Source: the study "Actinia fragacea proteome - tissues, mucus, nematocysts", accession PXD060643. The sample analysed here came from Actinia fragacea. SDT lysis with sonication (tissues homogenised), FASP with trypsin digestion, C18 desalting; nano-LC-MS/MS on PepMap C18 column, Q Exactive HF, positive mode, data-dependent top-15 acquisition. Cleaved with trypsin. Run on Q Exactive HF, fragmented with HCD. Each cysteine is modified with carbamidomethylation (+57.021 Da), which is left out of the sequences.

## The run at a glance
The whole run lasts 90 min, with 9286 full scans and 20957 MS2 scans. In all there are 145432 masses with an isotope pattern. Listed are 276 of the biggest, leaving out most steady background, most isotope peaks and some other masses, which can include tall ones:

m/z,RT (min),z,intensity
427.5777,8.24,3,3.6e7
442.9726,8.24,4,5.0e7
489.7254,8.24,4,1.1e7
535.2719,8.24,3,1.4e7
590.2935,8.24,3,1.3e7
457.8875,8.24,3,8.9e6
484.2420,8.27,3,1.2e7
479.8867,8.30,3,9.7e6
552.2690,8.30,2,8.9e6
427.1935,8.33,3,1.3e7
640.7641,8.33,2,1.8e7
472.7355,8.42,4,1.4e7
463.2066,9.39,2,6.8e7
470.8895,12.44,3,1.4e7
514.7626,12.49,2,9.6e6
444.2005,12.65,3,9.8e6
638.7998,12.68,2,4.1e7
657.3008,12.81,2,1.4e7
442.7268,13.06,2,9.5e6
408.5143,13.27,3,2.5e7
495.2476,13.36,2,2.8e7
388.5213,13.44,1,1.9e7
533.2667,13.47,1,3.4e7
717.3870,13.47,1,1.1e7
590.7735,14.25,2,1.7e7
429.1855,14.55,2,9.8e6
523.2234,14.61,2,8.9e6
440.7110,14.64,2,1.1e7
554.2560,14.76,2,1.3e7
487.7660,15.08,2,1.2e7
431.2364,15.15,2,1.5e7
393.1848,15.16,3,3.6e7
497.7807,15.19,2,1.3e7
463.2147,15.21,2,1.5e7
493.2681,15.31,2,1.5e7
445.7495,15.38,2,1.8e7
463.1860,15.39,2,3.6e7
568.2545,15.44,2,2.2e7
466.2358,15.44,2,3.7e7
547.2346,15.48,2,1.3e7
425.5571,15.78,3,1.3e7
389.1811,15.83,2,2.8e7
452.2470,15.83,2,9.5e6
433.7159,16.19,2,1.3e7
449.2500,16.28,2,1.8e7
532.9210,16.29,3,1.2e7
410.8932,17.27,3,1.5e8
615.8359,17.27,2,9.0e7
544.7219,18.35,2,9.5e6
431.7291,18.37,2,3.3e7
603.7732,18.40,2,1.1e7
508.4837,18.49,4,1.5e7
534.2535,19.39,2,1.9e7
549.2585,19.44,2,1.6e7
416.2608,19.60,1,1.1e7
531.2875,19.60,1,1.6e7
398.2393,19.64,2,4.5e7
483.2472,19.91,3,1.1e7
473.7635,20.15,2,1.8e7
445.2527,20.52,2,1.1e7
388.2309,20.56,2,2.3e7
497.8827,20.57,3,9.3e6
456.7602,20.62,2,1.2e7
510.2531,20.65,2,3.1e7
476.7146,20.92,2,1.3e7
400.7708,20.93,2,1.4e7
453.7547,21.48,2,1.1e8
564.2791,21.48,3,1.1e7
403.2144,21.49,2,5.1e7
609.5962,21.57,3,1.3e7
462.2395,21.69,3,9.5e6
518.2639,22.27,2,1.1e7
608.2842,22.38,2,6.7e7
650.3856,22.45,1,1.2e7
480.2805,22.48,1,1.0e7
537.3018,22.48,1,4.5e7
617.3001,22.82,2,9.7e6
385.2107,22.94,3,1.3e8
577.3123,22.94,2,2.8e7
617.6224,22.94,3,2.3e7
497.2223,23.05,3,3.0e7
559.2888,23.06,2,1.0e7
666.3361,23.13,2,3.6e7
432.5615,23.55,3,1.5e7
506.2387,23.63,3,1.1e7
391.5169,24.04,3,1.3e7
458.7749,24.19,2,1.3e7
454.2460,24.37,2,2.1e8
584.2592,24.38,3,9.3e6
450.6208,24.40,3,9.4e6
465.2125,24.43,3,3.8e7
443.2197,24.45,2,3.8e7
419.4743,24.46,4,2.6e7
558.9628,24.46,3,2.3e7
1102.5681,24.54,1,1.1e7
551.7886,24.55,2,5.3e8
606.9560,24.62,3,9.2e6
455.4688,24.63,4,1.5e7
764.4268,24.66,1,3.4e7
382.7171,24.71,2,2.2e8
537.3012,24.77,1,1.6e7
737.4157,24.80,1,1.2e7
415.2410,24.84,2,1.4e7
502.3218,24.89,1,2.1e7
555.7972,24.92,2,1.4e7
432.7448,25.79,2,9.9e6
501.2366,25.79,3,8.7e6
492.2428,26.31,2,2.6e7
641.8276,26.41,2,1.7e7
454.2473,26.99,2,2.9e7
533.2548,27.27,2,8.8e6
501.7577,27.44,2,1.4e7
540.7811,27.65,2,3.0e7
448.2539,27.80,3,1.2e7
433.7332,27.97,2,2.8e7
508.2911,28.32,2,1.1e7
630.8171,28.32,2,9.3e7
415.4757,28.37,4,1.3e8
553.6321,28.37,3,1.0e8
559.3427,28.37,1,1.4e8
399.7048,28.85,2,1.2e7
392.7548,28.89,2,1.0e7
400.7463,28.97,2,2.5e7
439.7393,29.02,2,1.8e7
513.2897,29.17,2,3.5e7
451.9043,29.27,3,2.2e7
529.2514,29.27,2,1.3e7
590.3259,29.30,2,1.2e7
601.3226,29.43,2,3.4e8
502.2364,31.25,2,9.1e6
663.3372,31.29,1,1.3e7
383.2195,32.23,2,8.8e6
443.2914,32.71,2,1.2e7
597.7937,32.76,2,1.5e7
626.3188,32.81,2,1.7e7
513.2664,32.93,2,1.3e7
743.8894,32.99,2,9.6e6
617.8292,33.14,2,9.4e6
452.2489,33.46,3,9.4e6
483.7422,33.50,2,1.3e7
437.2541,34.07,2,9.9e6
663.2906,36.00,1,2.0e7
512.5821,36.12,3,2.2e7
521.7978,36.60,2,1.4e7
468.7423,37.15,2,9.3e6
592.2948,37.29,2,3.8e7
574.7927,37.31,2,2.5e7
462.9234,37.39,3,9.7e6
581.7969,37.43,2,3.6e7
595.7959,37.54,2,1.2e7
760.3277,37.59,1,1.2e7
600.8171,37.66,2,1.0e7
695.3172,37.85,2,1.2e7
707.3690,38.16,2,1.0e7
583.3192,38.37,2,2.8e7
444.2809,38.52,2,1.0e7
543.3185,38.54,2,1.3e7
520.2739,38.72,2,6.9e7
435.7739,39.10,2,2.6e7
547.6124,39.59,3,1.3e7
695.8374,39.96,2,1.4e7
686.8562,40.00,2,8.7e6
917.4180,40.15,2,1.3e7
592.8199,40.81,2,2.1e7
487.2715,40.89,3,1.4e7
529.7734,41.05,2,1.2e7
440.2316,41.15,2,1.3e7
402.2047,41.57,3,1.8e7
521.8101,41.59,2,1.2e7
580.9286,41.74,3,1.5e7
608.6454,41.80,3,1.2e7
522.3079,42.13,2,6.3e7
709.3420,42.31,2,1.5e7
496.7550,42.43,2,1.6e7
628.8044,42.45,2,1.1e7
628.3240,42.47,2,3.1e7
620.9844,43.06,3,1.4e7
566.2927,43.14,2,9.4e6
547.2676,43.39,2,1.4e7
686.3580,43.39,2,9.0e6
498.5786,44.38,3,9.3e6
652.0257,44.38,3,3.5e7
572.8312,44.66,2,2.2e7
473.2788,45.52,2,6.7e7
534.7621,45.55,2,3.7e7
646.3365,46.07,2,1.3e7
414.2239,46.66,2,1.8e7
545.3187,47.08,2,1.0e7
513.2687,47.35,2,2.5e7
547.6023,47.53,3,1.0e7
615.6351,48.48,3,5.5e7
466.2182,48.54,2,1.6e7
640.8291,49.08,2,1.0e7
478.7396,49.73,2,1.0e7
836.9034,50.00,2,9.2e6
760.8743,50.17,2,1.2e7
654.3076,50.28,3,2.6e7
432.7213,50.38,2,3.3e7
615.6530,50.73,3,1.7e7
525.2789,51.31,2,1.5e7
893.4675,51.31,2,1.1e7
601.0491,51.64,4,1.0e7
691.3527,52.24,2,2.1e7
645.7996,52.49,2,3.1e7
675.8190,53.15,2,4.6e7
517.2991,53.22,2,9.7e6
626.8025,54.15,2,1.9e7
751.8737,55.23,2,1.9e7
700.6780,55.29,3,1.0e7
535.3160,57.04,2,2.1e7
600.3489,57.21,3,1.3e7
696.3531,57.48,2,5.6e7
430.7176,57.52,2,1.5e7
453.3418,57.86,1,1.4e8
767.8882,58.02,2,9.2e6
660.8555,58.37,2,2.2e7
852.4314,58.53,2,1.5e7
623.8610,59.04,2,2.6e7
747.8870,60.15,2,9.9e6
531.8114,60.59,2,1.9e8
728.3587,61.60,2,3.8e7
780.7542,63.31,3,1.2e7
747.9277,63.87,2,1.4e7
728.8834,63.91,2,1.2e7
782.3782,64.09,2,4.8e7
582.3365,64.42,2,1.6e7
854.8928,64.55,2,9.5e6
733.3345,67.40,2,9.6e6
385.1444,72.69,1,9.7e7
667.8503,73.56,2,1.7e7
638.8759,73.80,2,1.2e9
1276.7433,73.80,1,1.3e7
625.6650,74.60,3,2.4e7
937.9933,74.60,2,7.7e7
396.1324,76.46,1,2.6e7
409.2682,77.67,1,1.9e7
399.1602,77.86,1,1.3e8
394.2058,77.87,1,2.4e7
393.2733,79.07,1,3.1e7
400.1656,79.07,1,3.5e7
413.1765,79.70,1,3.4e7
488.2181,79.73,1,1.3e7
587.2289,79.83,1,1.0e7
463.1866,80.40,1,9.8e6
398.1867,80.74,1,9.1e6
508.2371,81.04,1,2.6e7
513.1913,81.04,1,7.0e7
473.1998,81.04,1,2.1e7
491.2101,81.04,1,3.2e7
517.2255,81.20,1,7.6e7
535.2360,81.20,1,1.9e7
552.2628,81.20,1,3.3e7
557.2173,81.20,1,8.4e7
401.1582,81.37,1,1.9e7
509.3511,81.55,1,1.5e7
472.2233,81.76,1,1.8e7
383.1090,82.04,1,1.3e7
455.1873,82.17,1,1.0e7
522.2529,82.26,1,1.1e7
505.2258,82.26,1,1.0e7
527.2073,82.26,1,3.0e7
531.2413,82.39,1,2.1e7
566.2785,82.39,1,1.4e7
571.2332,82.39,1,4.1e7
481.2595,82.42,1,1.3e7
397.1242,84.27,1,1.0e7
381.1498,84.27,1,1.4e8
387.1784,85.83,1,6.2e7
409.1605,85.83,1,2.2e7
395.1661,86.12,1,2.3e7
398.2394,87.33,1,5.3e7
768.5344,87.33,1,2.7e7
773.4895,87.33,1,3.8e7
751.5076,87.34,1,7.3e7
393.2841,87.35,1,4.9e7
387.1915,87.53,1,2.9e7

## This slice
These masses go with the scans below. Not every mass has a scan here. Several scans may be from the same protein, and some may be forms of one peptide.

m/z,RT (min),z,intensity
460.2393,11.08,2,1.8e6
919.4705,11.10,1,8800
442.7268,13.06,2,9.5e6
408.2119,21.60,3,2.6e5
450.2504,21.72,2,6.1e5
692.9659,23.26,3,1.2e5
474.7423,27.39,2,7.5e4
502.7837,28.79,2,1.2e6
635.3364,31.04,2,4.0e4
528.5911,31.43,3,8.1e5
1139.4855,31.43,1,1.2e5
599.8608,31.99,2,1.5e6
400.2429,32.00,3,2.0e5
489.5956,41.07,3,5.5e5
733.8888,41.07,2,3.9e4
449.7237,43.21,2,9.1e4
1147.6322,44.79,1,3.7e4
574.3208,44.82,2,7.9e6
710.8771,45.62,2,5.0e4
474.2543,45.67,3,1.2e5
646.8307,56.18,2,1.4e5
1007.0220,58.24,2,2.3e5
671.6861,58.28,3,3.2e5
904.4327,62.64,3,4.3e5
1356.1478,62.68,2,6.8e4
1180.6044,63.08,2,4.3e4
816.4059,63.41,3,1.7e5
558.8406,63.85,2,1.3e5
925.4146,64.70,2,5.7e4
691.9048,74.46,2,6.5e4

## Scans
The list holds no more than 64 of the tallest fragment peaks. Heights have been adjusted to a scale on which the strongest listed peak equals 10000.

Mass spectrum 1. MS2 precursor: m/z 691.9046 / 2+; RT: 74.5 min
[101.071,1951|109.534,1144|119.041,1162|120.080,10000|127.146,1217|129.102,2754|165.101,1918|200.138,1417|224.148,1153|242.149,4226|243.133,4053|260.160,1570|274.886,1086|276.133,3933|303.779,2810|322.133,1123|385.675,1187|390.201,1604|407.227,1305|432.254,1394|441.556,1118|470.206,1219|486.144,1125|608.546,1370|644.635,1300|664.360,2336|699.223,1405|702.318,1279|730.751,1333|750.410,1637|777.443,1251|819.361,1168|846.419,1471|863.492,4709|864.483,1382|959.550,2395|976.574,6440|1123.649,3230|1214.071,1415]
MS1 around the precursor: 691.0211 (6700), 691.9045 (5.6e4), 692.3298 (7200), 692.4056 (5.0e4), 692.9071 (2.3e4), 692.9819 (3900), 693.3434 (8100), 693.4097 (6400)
What each peak is: 260.16 is y2, 407.23 is y3, 200.14 is b2, 750.41 is b7, 863.49 is b8, 432.25 is b8(2+), 976.57 is b9, 1123.65 is b10, 242.15 is y2-18, 243.13 is y2-17, 390.20 is y3-17, 959.55 is b9-17, 276.13 is internal-FQ, 664.36 is internal-PPLENL, 101.07 is immonium Q, 120.08 is immonium F
Best candidate: KAPPLENLIFQI - 90%

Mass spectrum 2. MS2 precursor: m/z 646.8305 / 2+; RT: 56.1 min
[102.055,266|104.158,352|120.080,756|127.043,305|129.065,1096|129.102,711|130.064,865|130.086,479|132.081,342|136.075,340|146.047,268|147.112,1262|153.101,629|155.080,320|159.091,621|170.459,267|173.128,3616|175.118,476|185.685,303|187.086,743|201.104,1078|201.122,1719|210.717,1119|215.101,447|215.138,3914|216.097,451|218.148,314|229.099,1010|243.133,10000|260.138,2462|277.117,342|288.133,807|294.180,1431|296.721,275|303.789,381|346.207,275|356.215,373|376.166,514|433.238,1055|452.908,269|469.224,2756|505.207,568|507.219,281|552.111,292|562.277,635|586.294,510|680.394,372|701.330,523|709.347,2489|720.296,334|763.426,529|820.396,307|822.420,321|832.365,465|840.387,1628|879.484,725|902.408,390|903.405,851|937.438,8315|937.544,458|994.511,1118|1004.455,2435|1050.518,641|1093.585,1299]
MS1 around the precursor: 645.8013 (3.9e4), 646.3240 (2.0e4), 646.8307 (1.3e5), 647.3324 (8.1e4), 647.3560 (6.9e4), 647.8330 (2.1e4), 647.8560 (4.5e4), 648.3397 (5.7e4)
What each peak is: 147.11 is y1, 218.15 is y2, 346.21 is y3, 433.24 is y4, 562.28 is y5, 709.35 is y6, 840.39 is y7, 937.44 is y8, 469.22 is y8(2+), 1050.52 is y9, 243.13 is b2, 356.22 is b3, 129.10 is y1-18, 130.09 is y1-17, 201.12 is y2-17, 215.14 is a2, 201.10 is internal-PM-28, 216.10 is internal-SQ, 229.10 is internal-PM, 277.12 is internal-FE, 376.17 is internal-PMF, 505.21 is internal-PMFE, 720.30 is internal-PMFESQ, 102.06 is immonium E, 120.08 is immonium F
Best candidate: LEIPMFESQAK - 99%

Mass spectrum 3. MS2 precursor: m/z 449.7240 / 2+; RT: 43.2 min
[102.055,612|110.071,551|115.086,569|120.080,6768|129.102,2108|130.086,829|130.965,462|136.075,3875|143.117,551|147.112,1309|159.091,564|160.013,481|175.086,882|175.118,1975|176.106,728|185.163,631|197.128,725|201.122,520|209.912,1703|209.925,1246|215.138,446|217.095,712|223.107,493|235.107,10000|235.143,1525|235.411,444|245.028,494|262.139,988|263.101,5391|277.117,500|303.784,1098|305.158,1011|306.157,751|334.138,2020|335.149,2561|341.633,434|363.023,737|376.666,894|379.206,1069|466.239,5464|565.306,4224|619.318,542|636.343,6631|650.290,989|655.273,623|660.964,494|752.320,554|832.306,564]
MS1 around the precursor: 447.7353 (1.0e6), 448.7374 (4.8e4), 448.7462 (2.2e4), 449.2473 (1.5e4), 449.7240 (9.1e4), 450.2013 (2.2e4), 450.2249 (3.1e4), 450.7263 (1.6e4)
What each peak is: 175.12 is y1, 379.21 is y3, 466.24 is y4, 565.31 is y5, 636.34 is y6, 263.10 is b2, 334.14 is b3, 305.16 is y2-17, 619.32 is y6-17, 235.11 is a2, 120.08 is immonium F
Best candidate: DFAVSGFR - 85%

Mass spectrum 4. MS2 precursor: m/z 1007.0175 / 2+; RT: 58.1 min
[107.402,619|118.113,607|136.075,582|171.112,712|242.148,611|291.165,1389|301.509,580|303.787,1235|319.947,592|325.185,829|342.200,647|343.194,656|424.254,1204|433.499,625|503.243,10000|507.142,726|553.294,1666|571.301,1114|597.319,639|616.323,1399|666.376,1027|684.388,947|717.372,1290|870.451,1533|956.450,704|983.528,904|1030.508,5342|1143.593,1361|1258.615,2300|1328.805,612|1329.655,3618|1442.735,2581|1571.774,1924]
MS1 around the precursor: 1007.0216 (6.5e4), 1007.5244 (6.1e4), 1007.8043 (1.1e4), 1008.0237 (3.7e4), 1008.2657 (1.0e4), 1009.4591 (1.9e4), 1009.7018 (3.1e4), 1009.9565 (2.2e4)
What each peak is: 291.17 is y3, 503.24 is y5, 616.32 is y6, 717.37 is y7, 1030.51 is y10, 1143.59 is y11, 1258.62 is y12, 1329.66 is y13, 1442.74 is y14, 1571.77 is y15, 171.11 is b2, 242.15 is b3, 343.19 is b4, 571.30 is b6, 684.39 is b7, 870.45 is b9, 983.53 is b10, 325.19 is b4-18, 424.25 is b5-18, 553.29 is b6-18, 666.38 is b7-18, 342.20 is internal-VEL
Best candidate: LGATVELADIGQQTLPDGSK - 90%

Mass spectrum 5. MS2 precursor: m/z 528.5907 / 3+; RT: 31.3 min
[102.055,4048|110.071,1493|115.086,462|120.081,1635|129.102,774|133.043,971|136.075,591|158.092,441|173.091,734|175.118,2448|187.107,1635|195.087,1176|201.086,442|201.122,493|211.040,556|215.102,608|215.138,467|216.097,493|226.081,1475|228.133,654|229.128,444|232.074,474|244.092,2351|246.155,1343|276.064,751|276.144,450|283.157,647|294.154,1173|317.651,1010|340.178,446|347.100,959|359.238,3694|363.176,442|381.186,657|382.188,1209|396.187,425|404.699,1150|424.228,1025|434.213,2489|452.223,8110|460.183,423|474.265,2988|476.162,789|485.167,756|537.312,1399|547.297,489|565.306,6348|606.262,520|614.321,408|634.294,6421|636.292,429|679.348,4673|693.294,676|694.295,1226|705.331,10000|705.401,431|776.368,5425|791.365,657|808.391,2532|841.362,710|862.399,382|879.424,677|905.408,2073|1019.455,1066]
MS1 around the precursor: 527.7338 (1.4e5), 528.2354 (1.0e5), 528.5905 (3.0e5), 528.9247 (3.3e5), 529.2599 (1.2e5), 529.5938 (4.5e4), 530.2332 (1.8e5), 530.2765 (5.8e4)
What each peak is: 175.12 is y1, 246.16 is y2, 679.35 is y6, 340.18 is y6(2+), 808.39 is y7, 404.70 is y7(2+), 776.37 is b7, 905.41 is b8, 705.33 is b13(2+), 158.09 is y1-17, 229.13 is y2-17, 791.37 is y7-17, 396.19 is y7-17(2+), 294.15 is b5-18(2+), 228.13 is internal-GLG, 102.06 is immonium E, 136.08 is immonium Y
Best candidate: DRYGLGNEMSSKAR - 55%

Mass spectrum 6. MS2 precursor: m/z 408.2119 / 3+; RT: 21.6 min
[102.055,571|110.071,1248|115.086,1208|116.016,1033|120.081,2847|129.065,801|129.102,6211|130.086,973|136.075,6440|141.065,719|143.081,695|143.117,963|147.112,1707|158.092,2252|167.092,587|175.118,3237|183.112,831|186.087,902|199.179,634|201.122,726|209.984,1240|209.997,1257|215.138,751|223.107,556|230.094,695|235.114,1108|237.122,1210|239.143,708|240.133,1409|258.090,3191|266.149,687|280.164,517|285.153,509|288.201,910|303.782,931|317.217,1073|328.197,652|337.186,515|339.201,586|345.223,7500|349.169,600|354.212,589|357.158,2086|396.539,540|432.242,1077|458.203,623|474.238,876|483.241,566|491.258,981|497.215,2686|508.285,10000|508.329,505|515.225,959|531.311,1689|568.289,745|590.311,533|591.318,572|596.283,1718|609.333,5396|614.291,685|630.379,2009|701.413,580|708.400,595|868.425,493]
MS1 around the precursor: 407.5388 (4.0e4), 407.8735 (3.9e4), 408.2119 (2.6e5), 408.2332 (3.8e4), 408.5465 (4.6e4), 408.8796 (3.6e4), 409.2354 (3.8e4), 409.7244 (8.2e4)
What each peak is: 175.12 is y1, 288.20 is y2, 345.22 is y3, 508.29 is y4, 609.33 is y5, 708.40 is y6, 868.43 is y7, 483.24 is y8(2+), 515.23 is b4, 614.29 is b5, 158.09 is y1-17, 328.20 is y3-17, 491.26 is y4-17, 591.32 is y5-18, 474.24 is y8-18(2+), 240.13 is b2-18, 337.19 is b3-18, 497.22 is b4-18, 596.28 is b5-18, 349.17 is b6-18(2+), 102.06 is a1, 183.11 is internal-VT-18, 201.12 is internal-VT, 230.09 is internal-PC-28, 258.09 is internal-PC, 357.16 is internal-PCV, 458.20 is internal-PCVT, 136.08 is immonium Y
Best candidate: EKPCVTYGLR - 99%

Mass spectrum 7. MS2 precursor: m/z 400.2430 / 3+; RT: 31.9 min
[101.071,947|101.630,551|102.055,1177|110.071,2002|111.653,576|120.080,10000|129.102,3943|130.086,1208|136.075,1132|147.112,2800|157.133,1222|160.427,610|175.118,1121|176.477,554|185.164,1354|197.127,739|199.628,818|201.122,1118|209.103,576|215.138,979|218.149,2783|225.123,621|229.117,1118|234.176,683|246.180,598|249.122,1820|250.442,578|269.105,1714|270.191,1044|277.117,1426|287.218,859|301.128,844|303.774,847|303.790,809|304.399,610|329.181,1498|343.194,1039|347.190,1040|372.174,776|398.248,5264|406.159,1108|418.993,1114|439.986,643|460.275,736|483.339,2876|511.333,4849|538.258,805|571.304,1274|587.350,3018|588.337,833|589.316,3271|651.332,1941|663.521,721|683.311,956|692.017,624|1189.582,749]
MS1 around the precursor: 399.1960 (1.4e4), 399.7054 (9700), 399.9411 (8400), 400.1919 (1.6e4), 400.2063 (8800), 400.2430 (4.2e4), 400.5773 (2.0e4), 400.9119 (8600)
What each peak is: 147.11 is y1, 218.15 is y2, 347.19 is y3, 460.28 is y4, 589.32 is y5, 270.19 is b2, 398.25 is b3, 199.63 is b3(2+), 511.33 is b4, 129.10 is y1-18, 130.09 is y1-17, 201.12 is y2-17, 329.18 is y3-18, 571.30 is y5-18, 483.34 is a4, 372.17 is internal-EIE, 101.07 is immonium Q, 102.06 is immonium E
Best candidate: RIQLVEIEAK - 99%

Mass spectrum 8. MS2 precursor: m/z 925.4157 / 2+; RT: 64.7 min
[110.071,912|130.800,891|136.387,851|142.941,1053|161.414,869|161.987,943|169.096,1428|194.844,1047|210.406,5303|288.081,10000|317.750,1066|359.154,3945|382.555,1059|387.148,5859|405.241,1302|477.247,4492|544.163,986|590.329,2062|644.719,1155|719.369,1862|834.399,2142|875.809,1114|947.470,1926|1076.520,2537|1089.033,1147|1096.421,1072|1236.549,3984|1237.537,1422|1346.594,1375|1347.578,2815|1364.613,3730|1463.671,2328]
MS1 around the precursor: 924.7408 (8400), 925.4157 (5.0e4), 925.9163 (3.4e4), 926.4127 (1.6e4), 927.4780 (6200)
What each peak is: 477.25 is y4, 590.33 is y5, 719.37 is y6, 834.40 is y7, 947.47 is y8, 1076.52 is y9, 1236.55 is y10, 1364.61 is y11, 1463.67 is y12, 288.08 is b3, 387.15 is b4, 1346.59 is y11-18, 1347.58 is y11-17, 359.15 is a4
Best candidate: DGDVVQCEIDEIGCIK - 99%

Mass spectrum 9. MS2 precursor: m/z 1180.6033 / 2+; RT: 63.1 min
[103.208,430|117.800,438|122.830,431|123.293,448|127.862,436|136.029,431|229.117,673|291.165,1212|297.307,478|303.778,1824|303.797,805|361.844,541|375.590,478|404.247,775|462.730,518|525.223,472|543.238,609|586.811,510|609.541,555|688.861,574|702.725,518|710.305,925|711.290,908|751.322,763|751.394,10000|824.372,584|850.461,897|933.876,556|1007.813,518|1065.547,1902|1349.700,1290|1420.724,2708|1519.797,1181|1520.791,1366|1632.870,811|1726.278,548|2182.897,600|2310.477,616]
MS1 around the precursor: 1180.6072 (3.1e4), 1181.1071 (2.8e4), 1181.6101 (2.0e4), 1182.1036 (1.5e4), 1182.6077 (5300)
What each peak is: none
Best candidate: not identified

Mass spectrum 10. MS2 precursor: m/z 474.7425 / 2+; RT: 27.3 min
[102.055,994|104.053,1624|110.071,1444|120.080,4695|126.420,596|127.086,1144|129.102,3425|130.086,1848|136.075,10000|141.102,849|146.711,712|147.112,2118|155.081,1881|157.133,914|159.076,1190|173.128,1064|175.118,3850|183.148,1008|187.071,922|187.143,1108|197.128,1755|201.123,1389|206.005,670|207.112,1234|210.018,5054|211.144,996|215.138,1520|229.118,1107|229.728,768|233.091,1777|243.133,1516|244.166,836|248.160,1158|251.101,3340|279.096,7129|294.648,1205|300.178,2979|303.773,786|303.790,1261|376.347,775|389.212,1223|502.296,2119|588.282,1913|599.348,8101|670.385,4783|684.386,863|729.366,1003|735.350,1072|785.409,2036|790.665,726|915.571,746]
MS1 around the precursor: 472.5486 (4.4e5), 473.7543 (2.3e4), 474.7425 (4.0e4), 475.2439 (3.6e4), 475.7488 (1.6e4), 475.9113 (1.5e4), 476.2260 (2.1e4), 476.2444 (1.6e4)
What each peak is: 175.12 is y1, 389.21 is y3, 502.30 is y4, 599.35 is y5, 300.18 is y5(2+), 670.39 is y6, 785.41 is y7, 279.10 is b2, 251.10 is a2, 159.08 is internal-DA-28, 183.15 is internal-PI-28, 187.07 is internal-DA, 211.14 is internal-PI, 136.08 is immonium Y
Best candidate: YDAPIVDR - 99%

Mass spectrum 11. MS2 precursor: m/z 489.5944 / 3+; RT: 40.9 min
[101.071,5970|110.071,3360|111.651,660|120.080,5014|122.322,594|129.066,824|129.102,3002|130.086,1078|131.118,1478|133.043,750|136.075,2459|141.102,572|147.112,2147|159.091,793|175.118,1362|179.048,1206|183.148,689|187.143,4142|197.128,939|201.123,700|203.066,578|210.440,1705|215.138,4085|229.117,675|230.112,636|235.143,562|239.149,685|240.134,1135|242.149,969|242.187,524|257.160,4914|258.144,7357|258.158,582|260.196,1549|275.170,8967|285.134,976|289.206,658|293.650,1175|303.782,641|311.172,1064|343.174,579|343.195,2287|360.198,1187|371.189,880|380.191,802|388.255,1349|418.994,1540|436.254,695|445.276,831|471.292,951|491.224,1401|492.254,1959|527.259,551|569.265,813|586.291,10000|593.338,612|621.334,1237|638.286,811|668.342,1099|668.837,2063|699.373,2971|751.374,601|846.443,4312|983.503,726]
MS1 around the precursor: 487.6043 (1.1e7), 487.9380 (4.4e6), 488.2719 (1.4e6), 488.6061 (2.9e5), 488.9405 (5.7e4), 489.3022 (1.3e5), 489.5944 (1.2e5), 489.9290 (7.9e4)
What each peak is: 175.12 is y1, 360.20 is y3, 586.29 is y5, 293.65 is y5(2+), 699.37 is y6, 846.44 is y7, 983.50 is y8, 492.25 is y8(2+), 242.15 is b2, 371.19 is b3, 621.33 is b5, 311.17 is b5(2+), 343.17 is y3-17, 569.27 is y5-17, 285.13 is y5-17(2+), 668.34 is y11-18(2+), 668.84 is y11-17(2+), 751.37 is b6-17, 343.20 is a3, 593.34 is a5, 380.19 is internal-ELH, 527.26 is internal-ELHF, 101.07 is immonium Q, 110.07 is immonium H, 120.08 is immonium F
Best candidate: IQELHFLPEQGR - 99%

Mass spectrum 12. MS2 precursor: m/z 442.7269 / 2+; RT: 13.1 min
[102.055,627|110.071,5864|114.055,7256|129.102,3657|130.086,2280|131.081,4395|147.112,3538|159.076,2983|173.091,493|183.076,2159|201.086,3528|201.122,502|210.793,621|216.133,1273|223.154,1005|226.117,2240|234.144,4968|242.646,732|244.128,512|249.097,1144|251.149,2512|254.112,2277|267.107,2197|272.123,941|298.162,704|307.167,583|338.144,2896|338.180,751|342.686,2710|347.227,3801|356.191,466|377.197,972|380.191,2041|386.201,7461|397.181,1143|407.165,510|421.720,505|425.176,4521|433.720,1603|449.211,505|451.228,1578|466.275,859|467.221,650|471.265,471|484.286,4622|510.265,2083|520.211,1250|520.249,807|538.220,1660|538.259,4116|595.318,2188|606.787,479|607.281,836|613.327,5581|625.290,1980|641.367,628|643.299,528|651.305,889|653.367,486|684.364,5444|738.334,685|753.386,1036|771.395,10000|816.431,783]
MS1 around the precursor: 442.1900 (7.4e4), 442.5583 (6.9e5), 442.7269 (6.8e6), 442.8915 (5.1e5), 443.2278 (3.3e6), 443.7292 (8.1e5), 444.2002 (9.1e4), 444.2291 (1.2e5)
What each peak is: 147.11 is y1, 234.14 is y2, 347.23 is y3, 484.29 is y4, 242.65 is y4(2+), 613.33 is y5, 307.17 is y5(2+), 684.36 is y6, 342.69 is y6(2+), 771.40 is y7, 386.20 is y7(2+), 114.06 is b1, 201.09 is b2, 272.12 is b3, 538.22 is b5, 651.31 is b6, 738.33 is b7, 129.10 is y1-18, 130.09 is y1-17, 216.13 is y2-18, 466.28 is y4-18, 595.32 is y5-18, 298.16 is y5-18(2+), 753.39 is y7-18, 377.20 is y7-18(2+), 183.08 is b2-18, 254.11 is b3-18, 520.21 is b5-18, 173.09 is a2, 244.13 is a3, 433.72 is parent-18(2+), 131.08 is internal-SA-28, 159.08 is internal-SA, 201.12 is internal-LS, 223.15 is internal-HL-28, 249.10 is internal-EH-18, 251.15 is internal-HL, 267.11 is internal-EH, 338.14 is internal-AEH, 338.18 is internal-HLS, 380.19 is internal-EHL, 425.18 is internal-SAEH, 451.23 is internal-AEHL, 467.22 is internal-EHLS, 102.06 is immonium E, 110.07 is immonium H
Best candidate: (ac)-ASAEHLSK - 99%

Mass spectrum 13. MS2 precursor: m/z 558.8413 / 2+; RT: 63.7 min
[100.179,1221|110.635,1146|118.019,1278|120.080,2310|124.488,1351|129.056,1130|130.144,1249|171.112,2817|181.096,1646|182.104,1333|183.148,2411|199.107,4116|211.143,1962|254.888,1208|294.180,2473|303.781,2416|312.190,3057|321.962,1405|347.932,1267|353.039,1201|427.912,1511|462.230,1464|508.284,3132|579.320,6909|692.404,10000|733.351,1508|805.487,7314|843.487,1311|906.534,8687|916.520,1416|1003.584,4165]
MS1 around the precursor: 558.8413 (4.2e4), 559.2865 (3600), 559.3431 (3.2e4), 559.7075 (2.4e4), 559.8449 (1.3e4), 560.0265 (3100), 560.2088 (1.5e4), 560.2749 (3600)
What each peak is: 508.28 is y4, 579.32 is y5, 692.40 is y6, 805.49 is y7, 906.53 is y8, 1003.58 is y9, 211.14 is b2, 312.19 is b3, 294.18 is b3-18, 183.15 is a2, 171.11 is internal-PT-28, 181.10 is internal-PT-18, 199.11 is internal-PT, 120.08 is immonium F
Best candidate: IPTIIAFVSR - 99%

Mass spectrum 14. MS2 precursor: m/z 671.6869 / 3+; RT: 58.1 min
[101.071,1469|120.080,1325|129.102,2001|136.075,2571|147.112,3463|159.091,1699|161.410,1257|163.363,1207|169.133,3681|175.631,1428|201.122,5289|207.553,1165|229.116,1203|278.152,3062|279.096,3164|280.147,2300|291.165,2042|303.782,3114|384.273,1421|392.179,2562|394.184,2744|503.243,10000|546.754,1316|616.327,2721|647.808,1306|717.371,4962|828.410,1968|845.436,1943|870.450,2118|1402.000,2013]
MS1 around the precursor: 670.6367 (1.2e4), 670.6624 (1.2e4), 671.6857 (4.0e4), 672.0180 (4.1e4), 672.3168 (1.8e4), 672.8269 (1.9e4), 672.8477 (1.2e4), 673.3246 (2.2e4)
Same neutral mass as scan 4, in a different charge state and at about the same time. The peaks in common include scan 4's b9, y3, y5, y6 and y7.
What each peak is: 147.11 is y1, 291.17 is y3, 503.24 is y5, 616.33 is y6, 717.37 is y7, 845.44 is y8, 870.45 is b9, 129.10 is y1-18, 828.41 is y8-17, 101.07 is immonium Q
Best candidate: LGATVELADIGQQTLPDGSK - 90%

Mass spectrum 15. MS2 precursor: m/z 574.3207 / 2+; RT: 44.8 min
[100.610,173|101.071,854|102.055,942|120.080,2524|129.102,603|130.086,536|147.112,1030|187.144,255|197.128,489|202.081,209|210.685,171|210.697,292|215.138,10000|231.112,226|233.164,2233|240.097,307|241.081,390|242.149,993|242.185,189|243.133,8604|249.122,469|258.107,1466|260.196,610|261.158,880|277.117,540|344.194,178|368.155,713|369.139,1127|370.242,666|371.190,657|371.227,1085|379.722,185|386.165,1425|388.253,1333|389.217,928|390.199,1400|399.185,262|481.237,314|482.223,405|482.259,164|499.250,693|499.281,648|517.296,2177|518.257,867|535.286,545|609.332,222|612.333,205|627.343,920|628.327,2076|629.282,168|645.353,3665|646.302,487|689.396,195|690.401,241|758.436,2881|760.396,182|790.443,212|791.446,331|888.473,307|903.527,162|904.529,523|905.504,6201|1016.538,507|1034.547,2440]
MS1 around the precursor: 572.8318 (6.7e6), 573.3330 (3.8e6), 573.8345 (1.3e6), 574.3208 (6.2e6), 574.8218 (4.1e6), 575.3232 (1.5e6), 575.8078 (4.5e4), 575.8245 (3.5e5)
What each peak is: 147.11 is y1, 260.20 is y2, 388.25 is y3, 517.30 is y4, 645.35 is y5, 758.44 is y6, 379.72 is y6(2+), 905.50 is y7, 1034.55 is y8, 243.13 is b2, 390.20 is b3, 129.10 is y1-18, 130.09 is y1-17, 242.19 is y2-18, 370.24 is y3-18, 371.23 is y3-17, 499.28 is y4-18, 627.34 is y5-18, 628.33 is y5-17, 888.47 is y7-17, 1016.54 is y8-18, 215.14 is a2, 233.16 is internal-FI-28, 240.10 is internal-QE-18, 242.15 is internal-IQ, 249.12 is internal-EF-28, 258.11 is internal-QE, 261.16 is internal-FI, 277.12 is internal-EF, 368.16 is internal-QEQ-18, 371.19 is internal-IQE, 386.17 is internal-QEQ, 389.22 is internal-FIQ, 499.25 is internal-IQEQ, 518.26 is internal-EFIQ, 101.07 is immonium Q, 102.06 is immonium E, 120.08 is immonium F
Best candidate: IEFIQEQLK - 99%

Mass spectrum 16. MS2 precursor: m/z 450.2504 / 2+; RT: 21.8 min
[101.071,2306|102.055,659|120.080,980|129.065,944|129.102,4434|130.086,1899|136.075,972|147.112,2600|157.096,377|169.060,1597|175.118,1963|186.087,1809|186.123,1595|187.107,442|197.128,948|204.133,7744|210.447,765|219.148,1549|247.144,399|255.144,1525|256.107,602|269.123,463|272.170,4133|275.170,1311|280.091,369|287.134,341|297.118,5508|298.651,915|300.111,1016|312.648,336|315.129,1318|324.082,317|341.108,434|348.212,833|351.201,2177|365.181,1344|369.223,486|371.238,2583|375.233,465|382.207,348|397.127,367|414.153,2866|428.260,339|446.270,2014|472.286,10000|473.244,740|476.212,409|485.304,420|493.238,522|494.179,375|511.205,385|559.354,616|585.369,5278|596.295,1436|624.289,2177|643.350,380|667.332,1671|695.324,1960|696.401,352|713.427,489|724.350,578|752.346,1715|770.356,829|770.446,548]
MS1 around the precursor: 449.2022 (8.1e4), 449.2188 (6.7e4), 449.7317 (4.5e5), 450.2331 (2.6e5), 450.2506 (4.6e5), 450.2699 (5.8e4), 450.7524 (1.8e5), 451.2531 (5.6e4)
What each peak is: 175.12 is y1, 272.17 is y2, 371.24 is y3, 472.29 is y4, 585.37 is y5, 713.43 is y6, 770.45 is y7, 315.13 is b3, 255.14 is y2-17, 696.40 is y6-17, 348.21 is y6-18(2+), 169.06 is b2-18, 297.12 is b3-18, 102.06 is a1, 287.13 is a3, 101.07 is immonium Q
Best candidate: EGQITVPR - 99%

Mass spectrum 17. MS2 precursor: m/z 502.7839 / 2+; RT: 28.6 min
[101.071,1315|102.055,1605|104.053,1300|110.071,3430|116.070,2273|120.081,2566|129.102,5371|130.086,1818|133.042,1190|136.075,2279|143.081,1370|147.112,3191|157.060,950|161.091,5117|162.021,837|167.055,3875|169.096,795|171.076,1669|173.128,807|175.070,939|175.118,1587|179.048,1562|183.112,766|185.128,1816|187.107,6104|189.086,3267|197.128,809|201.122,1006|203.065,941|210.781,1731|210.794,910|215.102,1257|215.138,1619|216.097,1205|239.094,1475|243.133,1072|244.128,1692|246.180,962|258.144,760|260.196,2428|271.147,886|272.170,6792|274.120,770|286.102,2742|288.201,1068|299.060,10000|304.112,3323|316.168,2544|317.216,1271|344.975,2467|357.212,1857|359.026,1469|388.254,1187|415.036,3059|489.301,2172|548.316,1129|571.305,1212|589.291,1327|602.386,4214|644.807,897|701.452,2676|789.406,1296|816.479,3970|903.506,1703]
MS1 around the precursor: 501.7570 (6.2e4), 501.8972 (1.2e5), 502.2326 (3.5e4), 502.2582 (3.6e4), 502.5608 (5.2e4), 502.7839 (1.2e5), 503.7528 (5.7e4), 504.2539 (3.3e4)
What each peak is: 147.11 is y1, 246.18 is y2, 317.22 is y3, 388.25 is y4, 489.30 is y5, 602.39 is y6, 701.45 is y7, 816.48 is y8, 903.51 is y9, 189.09 is b2, 304.11 is b3, 129.10 is y1-18, 130.09 is y1-17, 171.08 is b2-18, 286.10 is b3-18, 161.09 is a2, 244.13 is internal-TAA, 357.21 is internal-LTAA
Best candidate: TSDVLTAAVK - 99%

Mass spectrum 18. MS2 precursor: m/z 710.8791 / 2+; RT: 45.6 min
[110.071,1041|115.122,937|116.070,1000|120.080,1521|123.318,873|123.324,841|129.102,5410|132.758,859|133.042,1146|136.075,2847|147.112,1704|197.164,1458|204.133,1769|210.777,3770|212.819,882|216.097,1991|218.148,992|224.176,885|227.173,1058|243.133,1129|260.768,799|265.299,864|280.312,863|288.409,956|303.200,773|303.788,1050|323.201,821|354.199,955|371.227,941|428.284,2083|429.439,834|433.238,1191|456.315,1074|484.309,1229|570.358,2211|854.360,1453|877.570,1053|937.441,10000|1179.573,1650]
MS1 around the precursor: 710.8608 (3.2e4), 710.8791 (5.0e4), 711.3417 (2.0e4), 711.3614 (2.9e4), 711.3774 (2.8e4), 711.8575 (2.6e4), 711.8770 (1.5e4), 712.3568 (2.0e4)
Compared with scan 2, this peptide measures about 128.10 Da heavier. Shared peaks include scan 2's y1, y2, y4 and y8. Shifted by that mass: that scan's b2 to 371.23 (b3 here), b3 to 484.31 (b4 here).
What each peak is: 147.11 is y1, 218.15 is y2, 433.24 is y4, 937.44 is y8, 1179.57 is y10, 371.23 is b3, 484.31 is b4, 129.10 is y1-18, 224.18 is b2-18, 354.20 is b3-17, 456.32 is a4, 120.08 is immonium F
Best candidate: KLEIPMFESQAK - 99%

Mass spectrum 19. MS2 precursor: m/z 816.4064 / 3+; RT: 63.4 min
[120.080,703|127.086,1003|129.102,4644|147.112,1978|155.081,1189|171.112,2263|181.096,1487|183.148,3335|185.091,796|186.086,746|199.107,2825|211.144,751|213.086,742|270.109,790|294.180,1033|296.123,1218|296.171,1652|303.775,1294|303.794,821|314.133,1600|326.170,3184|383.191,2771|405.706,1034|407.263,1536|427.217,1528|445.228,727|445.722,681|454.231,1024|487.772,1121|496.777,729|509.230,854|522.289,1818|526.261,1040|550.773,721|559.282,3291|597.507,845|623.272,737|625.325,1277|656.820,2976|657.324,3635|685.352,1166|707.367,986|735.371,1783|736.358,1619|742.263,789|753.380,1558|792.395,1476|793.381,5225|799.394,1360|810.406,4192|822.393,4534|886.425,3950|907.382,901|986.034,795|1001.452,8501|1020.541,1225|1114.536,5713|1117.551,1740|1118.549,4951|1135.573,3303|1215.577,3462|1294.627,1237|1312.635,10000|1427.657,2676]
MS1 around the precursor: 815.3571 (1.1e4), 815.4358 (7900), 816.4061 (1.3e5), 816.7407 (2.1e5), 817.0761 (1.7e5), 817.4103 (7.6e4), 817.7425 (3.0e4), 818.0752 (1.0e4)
What each peak is: 147.11 is y1, 407.26 is y3, 522.29 is y4, 685.35 is y5, 799.39 is y6, 886.43 is y7, 1001.45 is y8, 1114.54 is y9, 1215.58 is y10, 1312.64 is y11, 656.82 is y11(2+), 1427.66 is y12, 186.09 is b2, 526.26 is b5, 753.38 is b8, 810.41 is b9, 405.71 is b9(2+), 454.23 is b10(2+), 1020.54 is b11, 1135.57 is b12, 129.10 is y1-18, 1294.63 is y11-18, 296.17 is b3-18, 509.23 is b5-17, 623.27 is b7-17, 735.37 is b8-18, 736.36 is b8-17, 792.40 is b9-18, 793.38 is b9-17, 445.23 is b10-18(2+), 445.72 is b10-17(2+), 1117.55 is b12-18, 1118.55 is b12-17, 559.28 is b12-18(2+), 127.09 is internal-GP-28, 155.08 is internal-GP, 171.11 is internal-GL, 181.10 is internal-PT-18, 183.15 is internal-PI-28, 185.09 is internal-PN(deam)-28, 199.11 is internal-PT, 211.14 is internal-PI, 213.09 is internal-PN(deam), 270.11 is internal-PN(deam)G, 296.12 is internal-DPT-18, 314.13 is internal-DPT, 326.17 is internal-PID, 383.19 is internal-GPID, 427.22 is internal-IDPT, 120.08 is immonium F, 657.32 is y11(2+) M+1
Best candidate: QGKPN(deam)GGLGPIDPTIDSNYDFLK - 95%

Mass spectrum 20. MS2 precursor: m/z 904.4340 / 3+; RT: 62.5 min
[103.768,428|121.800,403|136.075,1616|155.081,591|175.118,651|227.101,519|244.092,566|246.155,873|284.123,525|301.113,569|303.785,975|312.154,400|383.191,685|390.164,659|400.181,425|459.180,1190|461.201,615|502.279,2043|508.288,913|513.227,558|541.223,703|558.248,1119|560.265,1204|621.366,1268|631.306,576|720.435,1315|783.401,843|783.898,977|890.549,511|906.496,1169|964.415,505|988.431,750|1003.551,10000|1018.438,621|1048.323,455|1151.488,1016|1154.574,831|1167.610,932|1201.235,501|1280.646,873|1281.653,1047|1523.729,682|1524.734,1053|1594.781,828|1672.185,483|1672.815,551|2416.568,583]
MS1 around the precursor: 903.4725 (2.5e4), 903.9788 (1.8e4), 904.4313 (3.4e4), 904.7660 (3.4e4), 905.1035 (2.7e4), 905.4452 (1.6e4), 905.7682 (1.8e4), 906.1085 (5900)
What each peak is: 175.12 is y1, 246.16 is y2, 508.29 is y4, 621.37 is y5, 720.44 is y6, 906.50 is y8, 1003.55 is y9, 502.28 is y9(2+), 1280.65 is y11, 1523.73 is y14, 1594.78 is y15, 459.18 is b5, 558.25 is b6, 1018.44 is b10, 541.22 is b6-17, 155.08 is internal-PG, 227.10 is internal-PE, 244.09 is internal-EN, 284.12 is internal-PGE, 301.11 is internal-N(deam)GQ, 383.19 is internal-PGEV, 390.16 is internal-PEY, 400.18 is internal-N(deam)GQV, 461.20 is internal-PEYA, 560.27 is internal-PEYAV, 631.31 is internal-PEYAVA, 136.08 is immonium Y, 1281.65 is y11 M+1, 1524.73 is y14 M+1
Best candidate: ASN(deam)GQVPEYAVAGGENYPGEVLYVAR - 90%

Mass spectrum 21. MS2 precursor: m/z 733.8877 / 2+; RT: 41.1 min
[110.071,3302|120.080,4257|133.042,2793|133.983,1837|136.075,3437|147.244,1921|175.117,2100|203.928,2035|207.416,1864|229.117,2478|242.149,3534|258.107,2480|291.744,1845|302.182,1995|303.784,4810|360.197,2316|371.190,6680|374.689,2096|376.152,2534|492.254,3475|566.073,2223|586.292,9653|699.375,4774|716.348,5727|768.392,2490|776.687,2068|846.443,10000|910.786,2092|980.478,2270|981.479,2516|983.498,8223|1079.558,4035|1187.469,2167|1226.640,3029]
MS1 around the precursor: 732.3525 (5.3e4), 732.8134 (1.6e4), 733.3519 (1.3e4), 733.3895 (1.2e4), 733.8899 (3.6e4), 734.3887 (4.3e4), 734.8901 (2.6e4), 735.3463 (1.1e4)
The same neutral mass as scan 11, in a different charge state and at about the same time. The peaks in common include scan 11's b3, y1, y3, y5, y6, y7, y8 and y8(2+).
What each peak is: 175.12 is y1, 360.20 is y3, 586.29 is y5, 699.38 is y6, 846.44 is y7, 983.50 is y8, 492.25 is y8(2+), 242.15 is b2, 371.19 is b3, 768.39 is b6, 1079.56 is y9-17, 258.11 is internal-QE, 110.07 is immonium H, 120.08 is immonium F
Best candidate: IQELHFLPEQGR - 99%

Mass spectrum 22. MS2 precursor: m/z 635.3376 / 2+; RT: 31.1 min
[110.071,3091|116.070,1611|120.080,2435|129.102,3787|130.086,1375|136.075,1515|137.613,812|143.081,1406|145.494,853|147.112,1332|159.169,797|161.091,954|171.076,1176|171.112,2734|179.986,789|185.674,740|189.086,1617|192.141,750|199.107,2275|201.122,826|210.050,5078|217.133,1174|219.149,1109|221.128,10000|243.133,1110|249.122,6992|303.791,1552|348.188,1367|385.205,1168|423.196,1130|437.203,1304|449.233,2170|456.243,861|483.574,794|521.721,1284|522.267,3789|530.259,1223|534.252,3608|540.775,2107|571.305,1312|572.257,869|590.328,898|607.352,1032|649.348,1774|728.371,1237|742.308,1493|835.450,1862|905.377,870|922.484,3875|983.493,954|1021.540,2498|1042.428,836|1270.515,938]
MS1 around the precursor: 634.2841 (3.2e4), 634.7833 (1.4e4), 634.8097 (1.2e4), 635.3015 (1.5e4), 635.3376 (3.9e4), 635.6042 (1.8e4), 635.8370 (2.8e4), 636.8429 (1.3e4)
What each peak is: 147.11 is y1, 449.23 is y4, 649.35 is y6, 835.45 is y8, 1021.54 is y10, 249.12 is b2, 348.19 is b3, 922.48 is b9, 129.10 is y1-18, 130.09 is y1-17, 221.13 is a2, 120.08 is immonium F
Best candidate: TFVSSVTVTSNK - 99%

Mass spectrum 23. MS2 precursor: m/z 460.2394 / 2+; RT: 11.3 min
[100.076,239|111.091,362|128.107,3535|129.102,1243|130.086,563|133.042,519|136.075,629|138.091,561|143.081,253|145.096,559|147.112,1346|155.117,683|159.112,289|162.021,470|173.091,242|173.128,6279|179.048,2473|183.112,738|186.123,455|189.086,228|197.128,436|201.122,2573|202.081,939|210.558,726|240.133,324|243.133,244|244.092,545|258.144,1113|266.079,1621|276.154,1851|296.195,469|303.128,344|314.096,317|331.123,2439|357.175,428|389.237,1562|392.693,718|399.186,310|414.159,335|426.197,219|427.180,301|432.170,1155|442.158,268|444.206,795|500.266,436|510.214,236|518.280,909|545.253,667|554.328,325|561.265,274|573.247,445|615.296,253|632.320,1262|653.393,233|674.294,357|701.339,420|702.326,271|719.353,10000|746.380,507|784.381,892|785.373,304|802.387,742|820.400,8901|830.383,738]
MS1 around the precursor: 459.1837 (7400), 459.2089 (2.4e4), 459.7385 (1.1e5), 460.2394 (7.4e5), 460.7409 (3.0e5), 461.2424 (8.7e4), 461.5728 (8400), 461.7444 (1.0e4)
What each peak is: 147.11 is y1, 276.15 is y2, 389.24 is y3, 518.28 is y4, 632.32 is y5, 719.35 is y6, 820.40 is y7, 201.12 is b2, 129.10 is y1-18, 130.09 is y1-17, 258.14 is y2-18, 500.27 is y4-18, 615.30 is y5-17, 701.34 is y6-18, 702.33 is y6-17, 802.39 is y7-18, 183.11 is b2-18, 173.13 is a2, 189.09 is internal-TS, 202.08 is internal-SN, 243.13 is internal-EL, 244.09 is internal-NE, 303.13 is internal-TSN, 331.12 is internal-SNE, 357.18 is internal-NEL, 432.17 is internal-TSNE, 444.21 is internal-SNEL
Best candidate: VTSNELEK - 99%

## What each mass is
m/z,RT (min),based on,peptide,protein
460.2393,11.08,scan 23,VTSNELEK,Tropomyosin-1-like (A0A6P8J419)
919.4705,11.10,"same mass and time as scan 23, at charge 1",VTSNELEK,Tropomyosin-1-like (A0A6P8J419)
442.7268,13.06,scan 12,(ac)-ASAEHLSK,Tropomyosin-1-like (A0A6P8J419)
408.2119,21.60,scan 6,EKPCVTYGLR,Cytosolic non-specific dipeptidase-like isoform X1 (A0A6P8J1E9)
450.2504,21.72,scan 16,EGQITVPR,Lethal(2) giant larvae protein homolog 1-like isoform X1 (A0A6P8I5D4)
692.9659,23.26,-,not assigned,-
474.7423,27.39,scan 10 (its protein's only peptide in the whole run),YDAPIVDR,Titin-like isoform X1 (A0A6P8HUC3) (rests on one peptide)
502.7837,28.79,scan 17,TSDVLTAAVK,Beta-hexosaminidase (A0A6P8HD84)
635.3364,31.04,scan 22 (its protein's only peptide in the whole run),TFVSSVTVTSNK,Uncharacterized protein LOC116303040 (A0A6P8INE8) (rests on one peptide)
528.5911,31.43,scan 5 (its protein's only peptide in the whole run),DRYGLGNEMSSKAR (uncertain),"G patch domain and ankyrin repeat-containing protein 1-like (A0A6P8IKG1), if the peptide is right (rests on one peptide)"
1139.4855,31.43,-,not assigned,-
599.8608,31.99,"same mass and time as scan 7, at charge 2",RIQLVEIEAK,Tropomyosin-1-like (A0A6P8J419)
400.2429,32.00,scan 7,RIQLVEIEAK,Tropomyosin-1-like (A0A6P8J419)
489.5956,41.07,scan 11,IQELHFLPEQGR,Lethal(2) giant larvae protein homolog 1-like isoform X1 (A0A6P8I5D4)
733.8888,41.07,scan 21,IQELHFLPEQGR,Lethal(2) giant larvae protein homolog 1-like isoform X1 (A0A6P8I5D4)
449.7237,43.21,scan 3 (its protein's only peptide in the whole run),DFAVSGFR,Probable inactive 1-aminocyclopropane-1-carboxylate synthase-like protein 2 (A0A6P8JCK1) (rests on one peptide)
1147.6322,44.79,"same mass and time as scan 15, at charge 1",IEFIQEQLK,Tropomyosin-1-like (A0A6P8J419)
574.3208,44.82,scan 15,IEFIQEQLK,Tropomyosin-1-like (A0A6P8J419)
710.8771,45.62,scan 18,KLEIPMFESQAK,Uncharacterized protein LOC116306924 isoform X3 (A0A6P8J0F4)
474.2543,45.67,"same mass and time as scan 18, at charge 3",KLEIPMFESQAK,Uncharacterized protein LOC116306924 isoform X3 (A0A6P8J0F4)
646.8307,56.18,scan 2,LEIPMFESQAK,Uncharacterized protein LOC116306924 isoform X3 (A0A6P8J0F4)
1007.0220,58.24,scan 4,LGATVELADIGQQTLPDGSK,Cytosolic non-specific dipeptidase-like isoform X1 (A0A6P8J1E9)
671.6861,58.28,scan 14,LGATVELADIGQQTLPDGSK,Cytosolic non-specific dipeptidase-like isoform X1 (A0A6P8J1E9)
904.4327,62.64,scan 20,ASN(deam)GQVPEYAVAGGENYPGEVLYVAR,Natterin-4-like (A0A6P8IY19)
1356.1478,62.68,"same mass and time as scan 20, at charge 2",ASN(deam)GQVPEYAVAGGENYPGEVLYVAR,Natterin-4-like (A0A6P8IY19)
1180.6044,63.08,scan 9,not assigned,-
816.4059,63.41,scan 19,QGKPN(deam)GGLGPIDPTIDSNYDFLK,Beta-hexosaminidase (A0A6P8HD84)
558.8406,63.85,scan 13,IPTIIAFVSR,Fumarylacetoacetate hydrolase domain-containing protein 2-like (A0A6P8IKK9)
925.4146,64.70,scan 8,DGDVVQCEIDEIGCIK,Fumarylacetoacetate hydrolase domain-containing protein 2-like (A0A6P8IKK9)
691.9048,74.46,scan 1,KAPPLENLIFQI,Tropomyosin-1-like (A0A6P8J419)

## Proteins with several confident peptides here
- Scans 1, 7, 12, 15 and 23: 5 peptides of Tropomyosin-1-like (LOC116306804, A0A6P8J419, Actinia tenebrosa). These scans cover residues 2-9, 55-64, 135-142, 189-197 and 209-220 of its 252 residues.
- Scans 2 and 18: 2 peptides of Uncharacterized protein LOC116306924 isoform X3 (LOC116306924, A0A6P8J0F4, Actinia tenebrosa). These scans cover residues 631-642 of its 1393 residues.
- Scans 4, 6 and 14: 2 peptides of Cytosolic non-specific dipeptidase-like isoform X1 (LOC116307316, A0A6P8J1E9, Actinia tenebrosa). These scans cover residues 57-76 and 204-213 of its 475 residues.
- Scans 8 and 13: 2 peptides of Fumarylacetoacetate hydrolase domain-containing protein 2-like (LOC116302201, A0A6P8IKK9, Actinia tenebrosa). These scans cover residues 228-237 and 267-282 of its 288 residues.
- Scans 11, 16 and 21: 2 peptides of Lethal(2) giant larvae protein homolog 1-like isoform X1 (LOC116296285, A0A6P8I5D4, Actinia tenebrosa). These scans cover residues 81-92 and 562-569 of its 1192 residues.
- Scans 17 and 19: 2 peptides of Beta-hexosaminidase (LOC116287940, A0A6P8HD84, Actinia tenebrosa). These scans cover residues 82-91 and 299-321 of its 547 residues.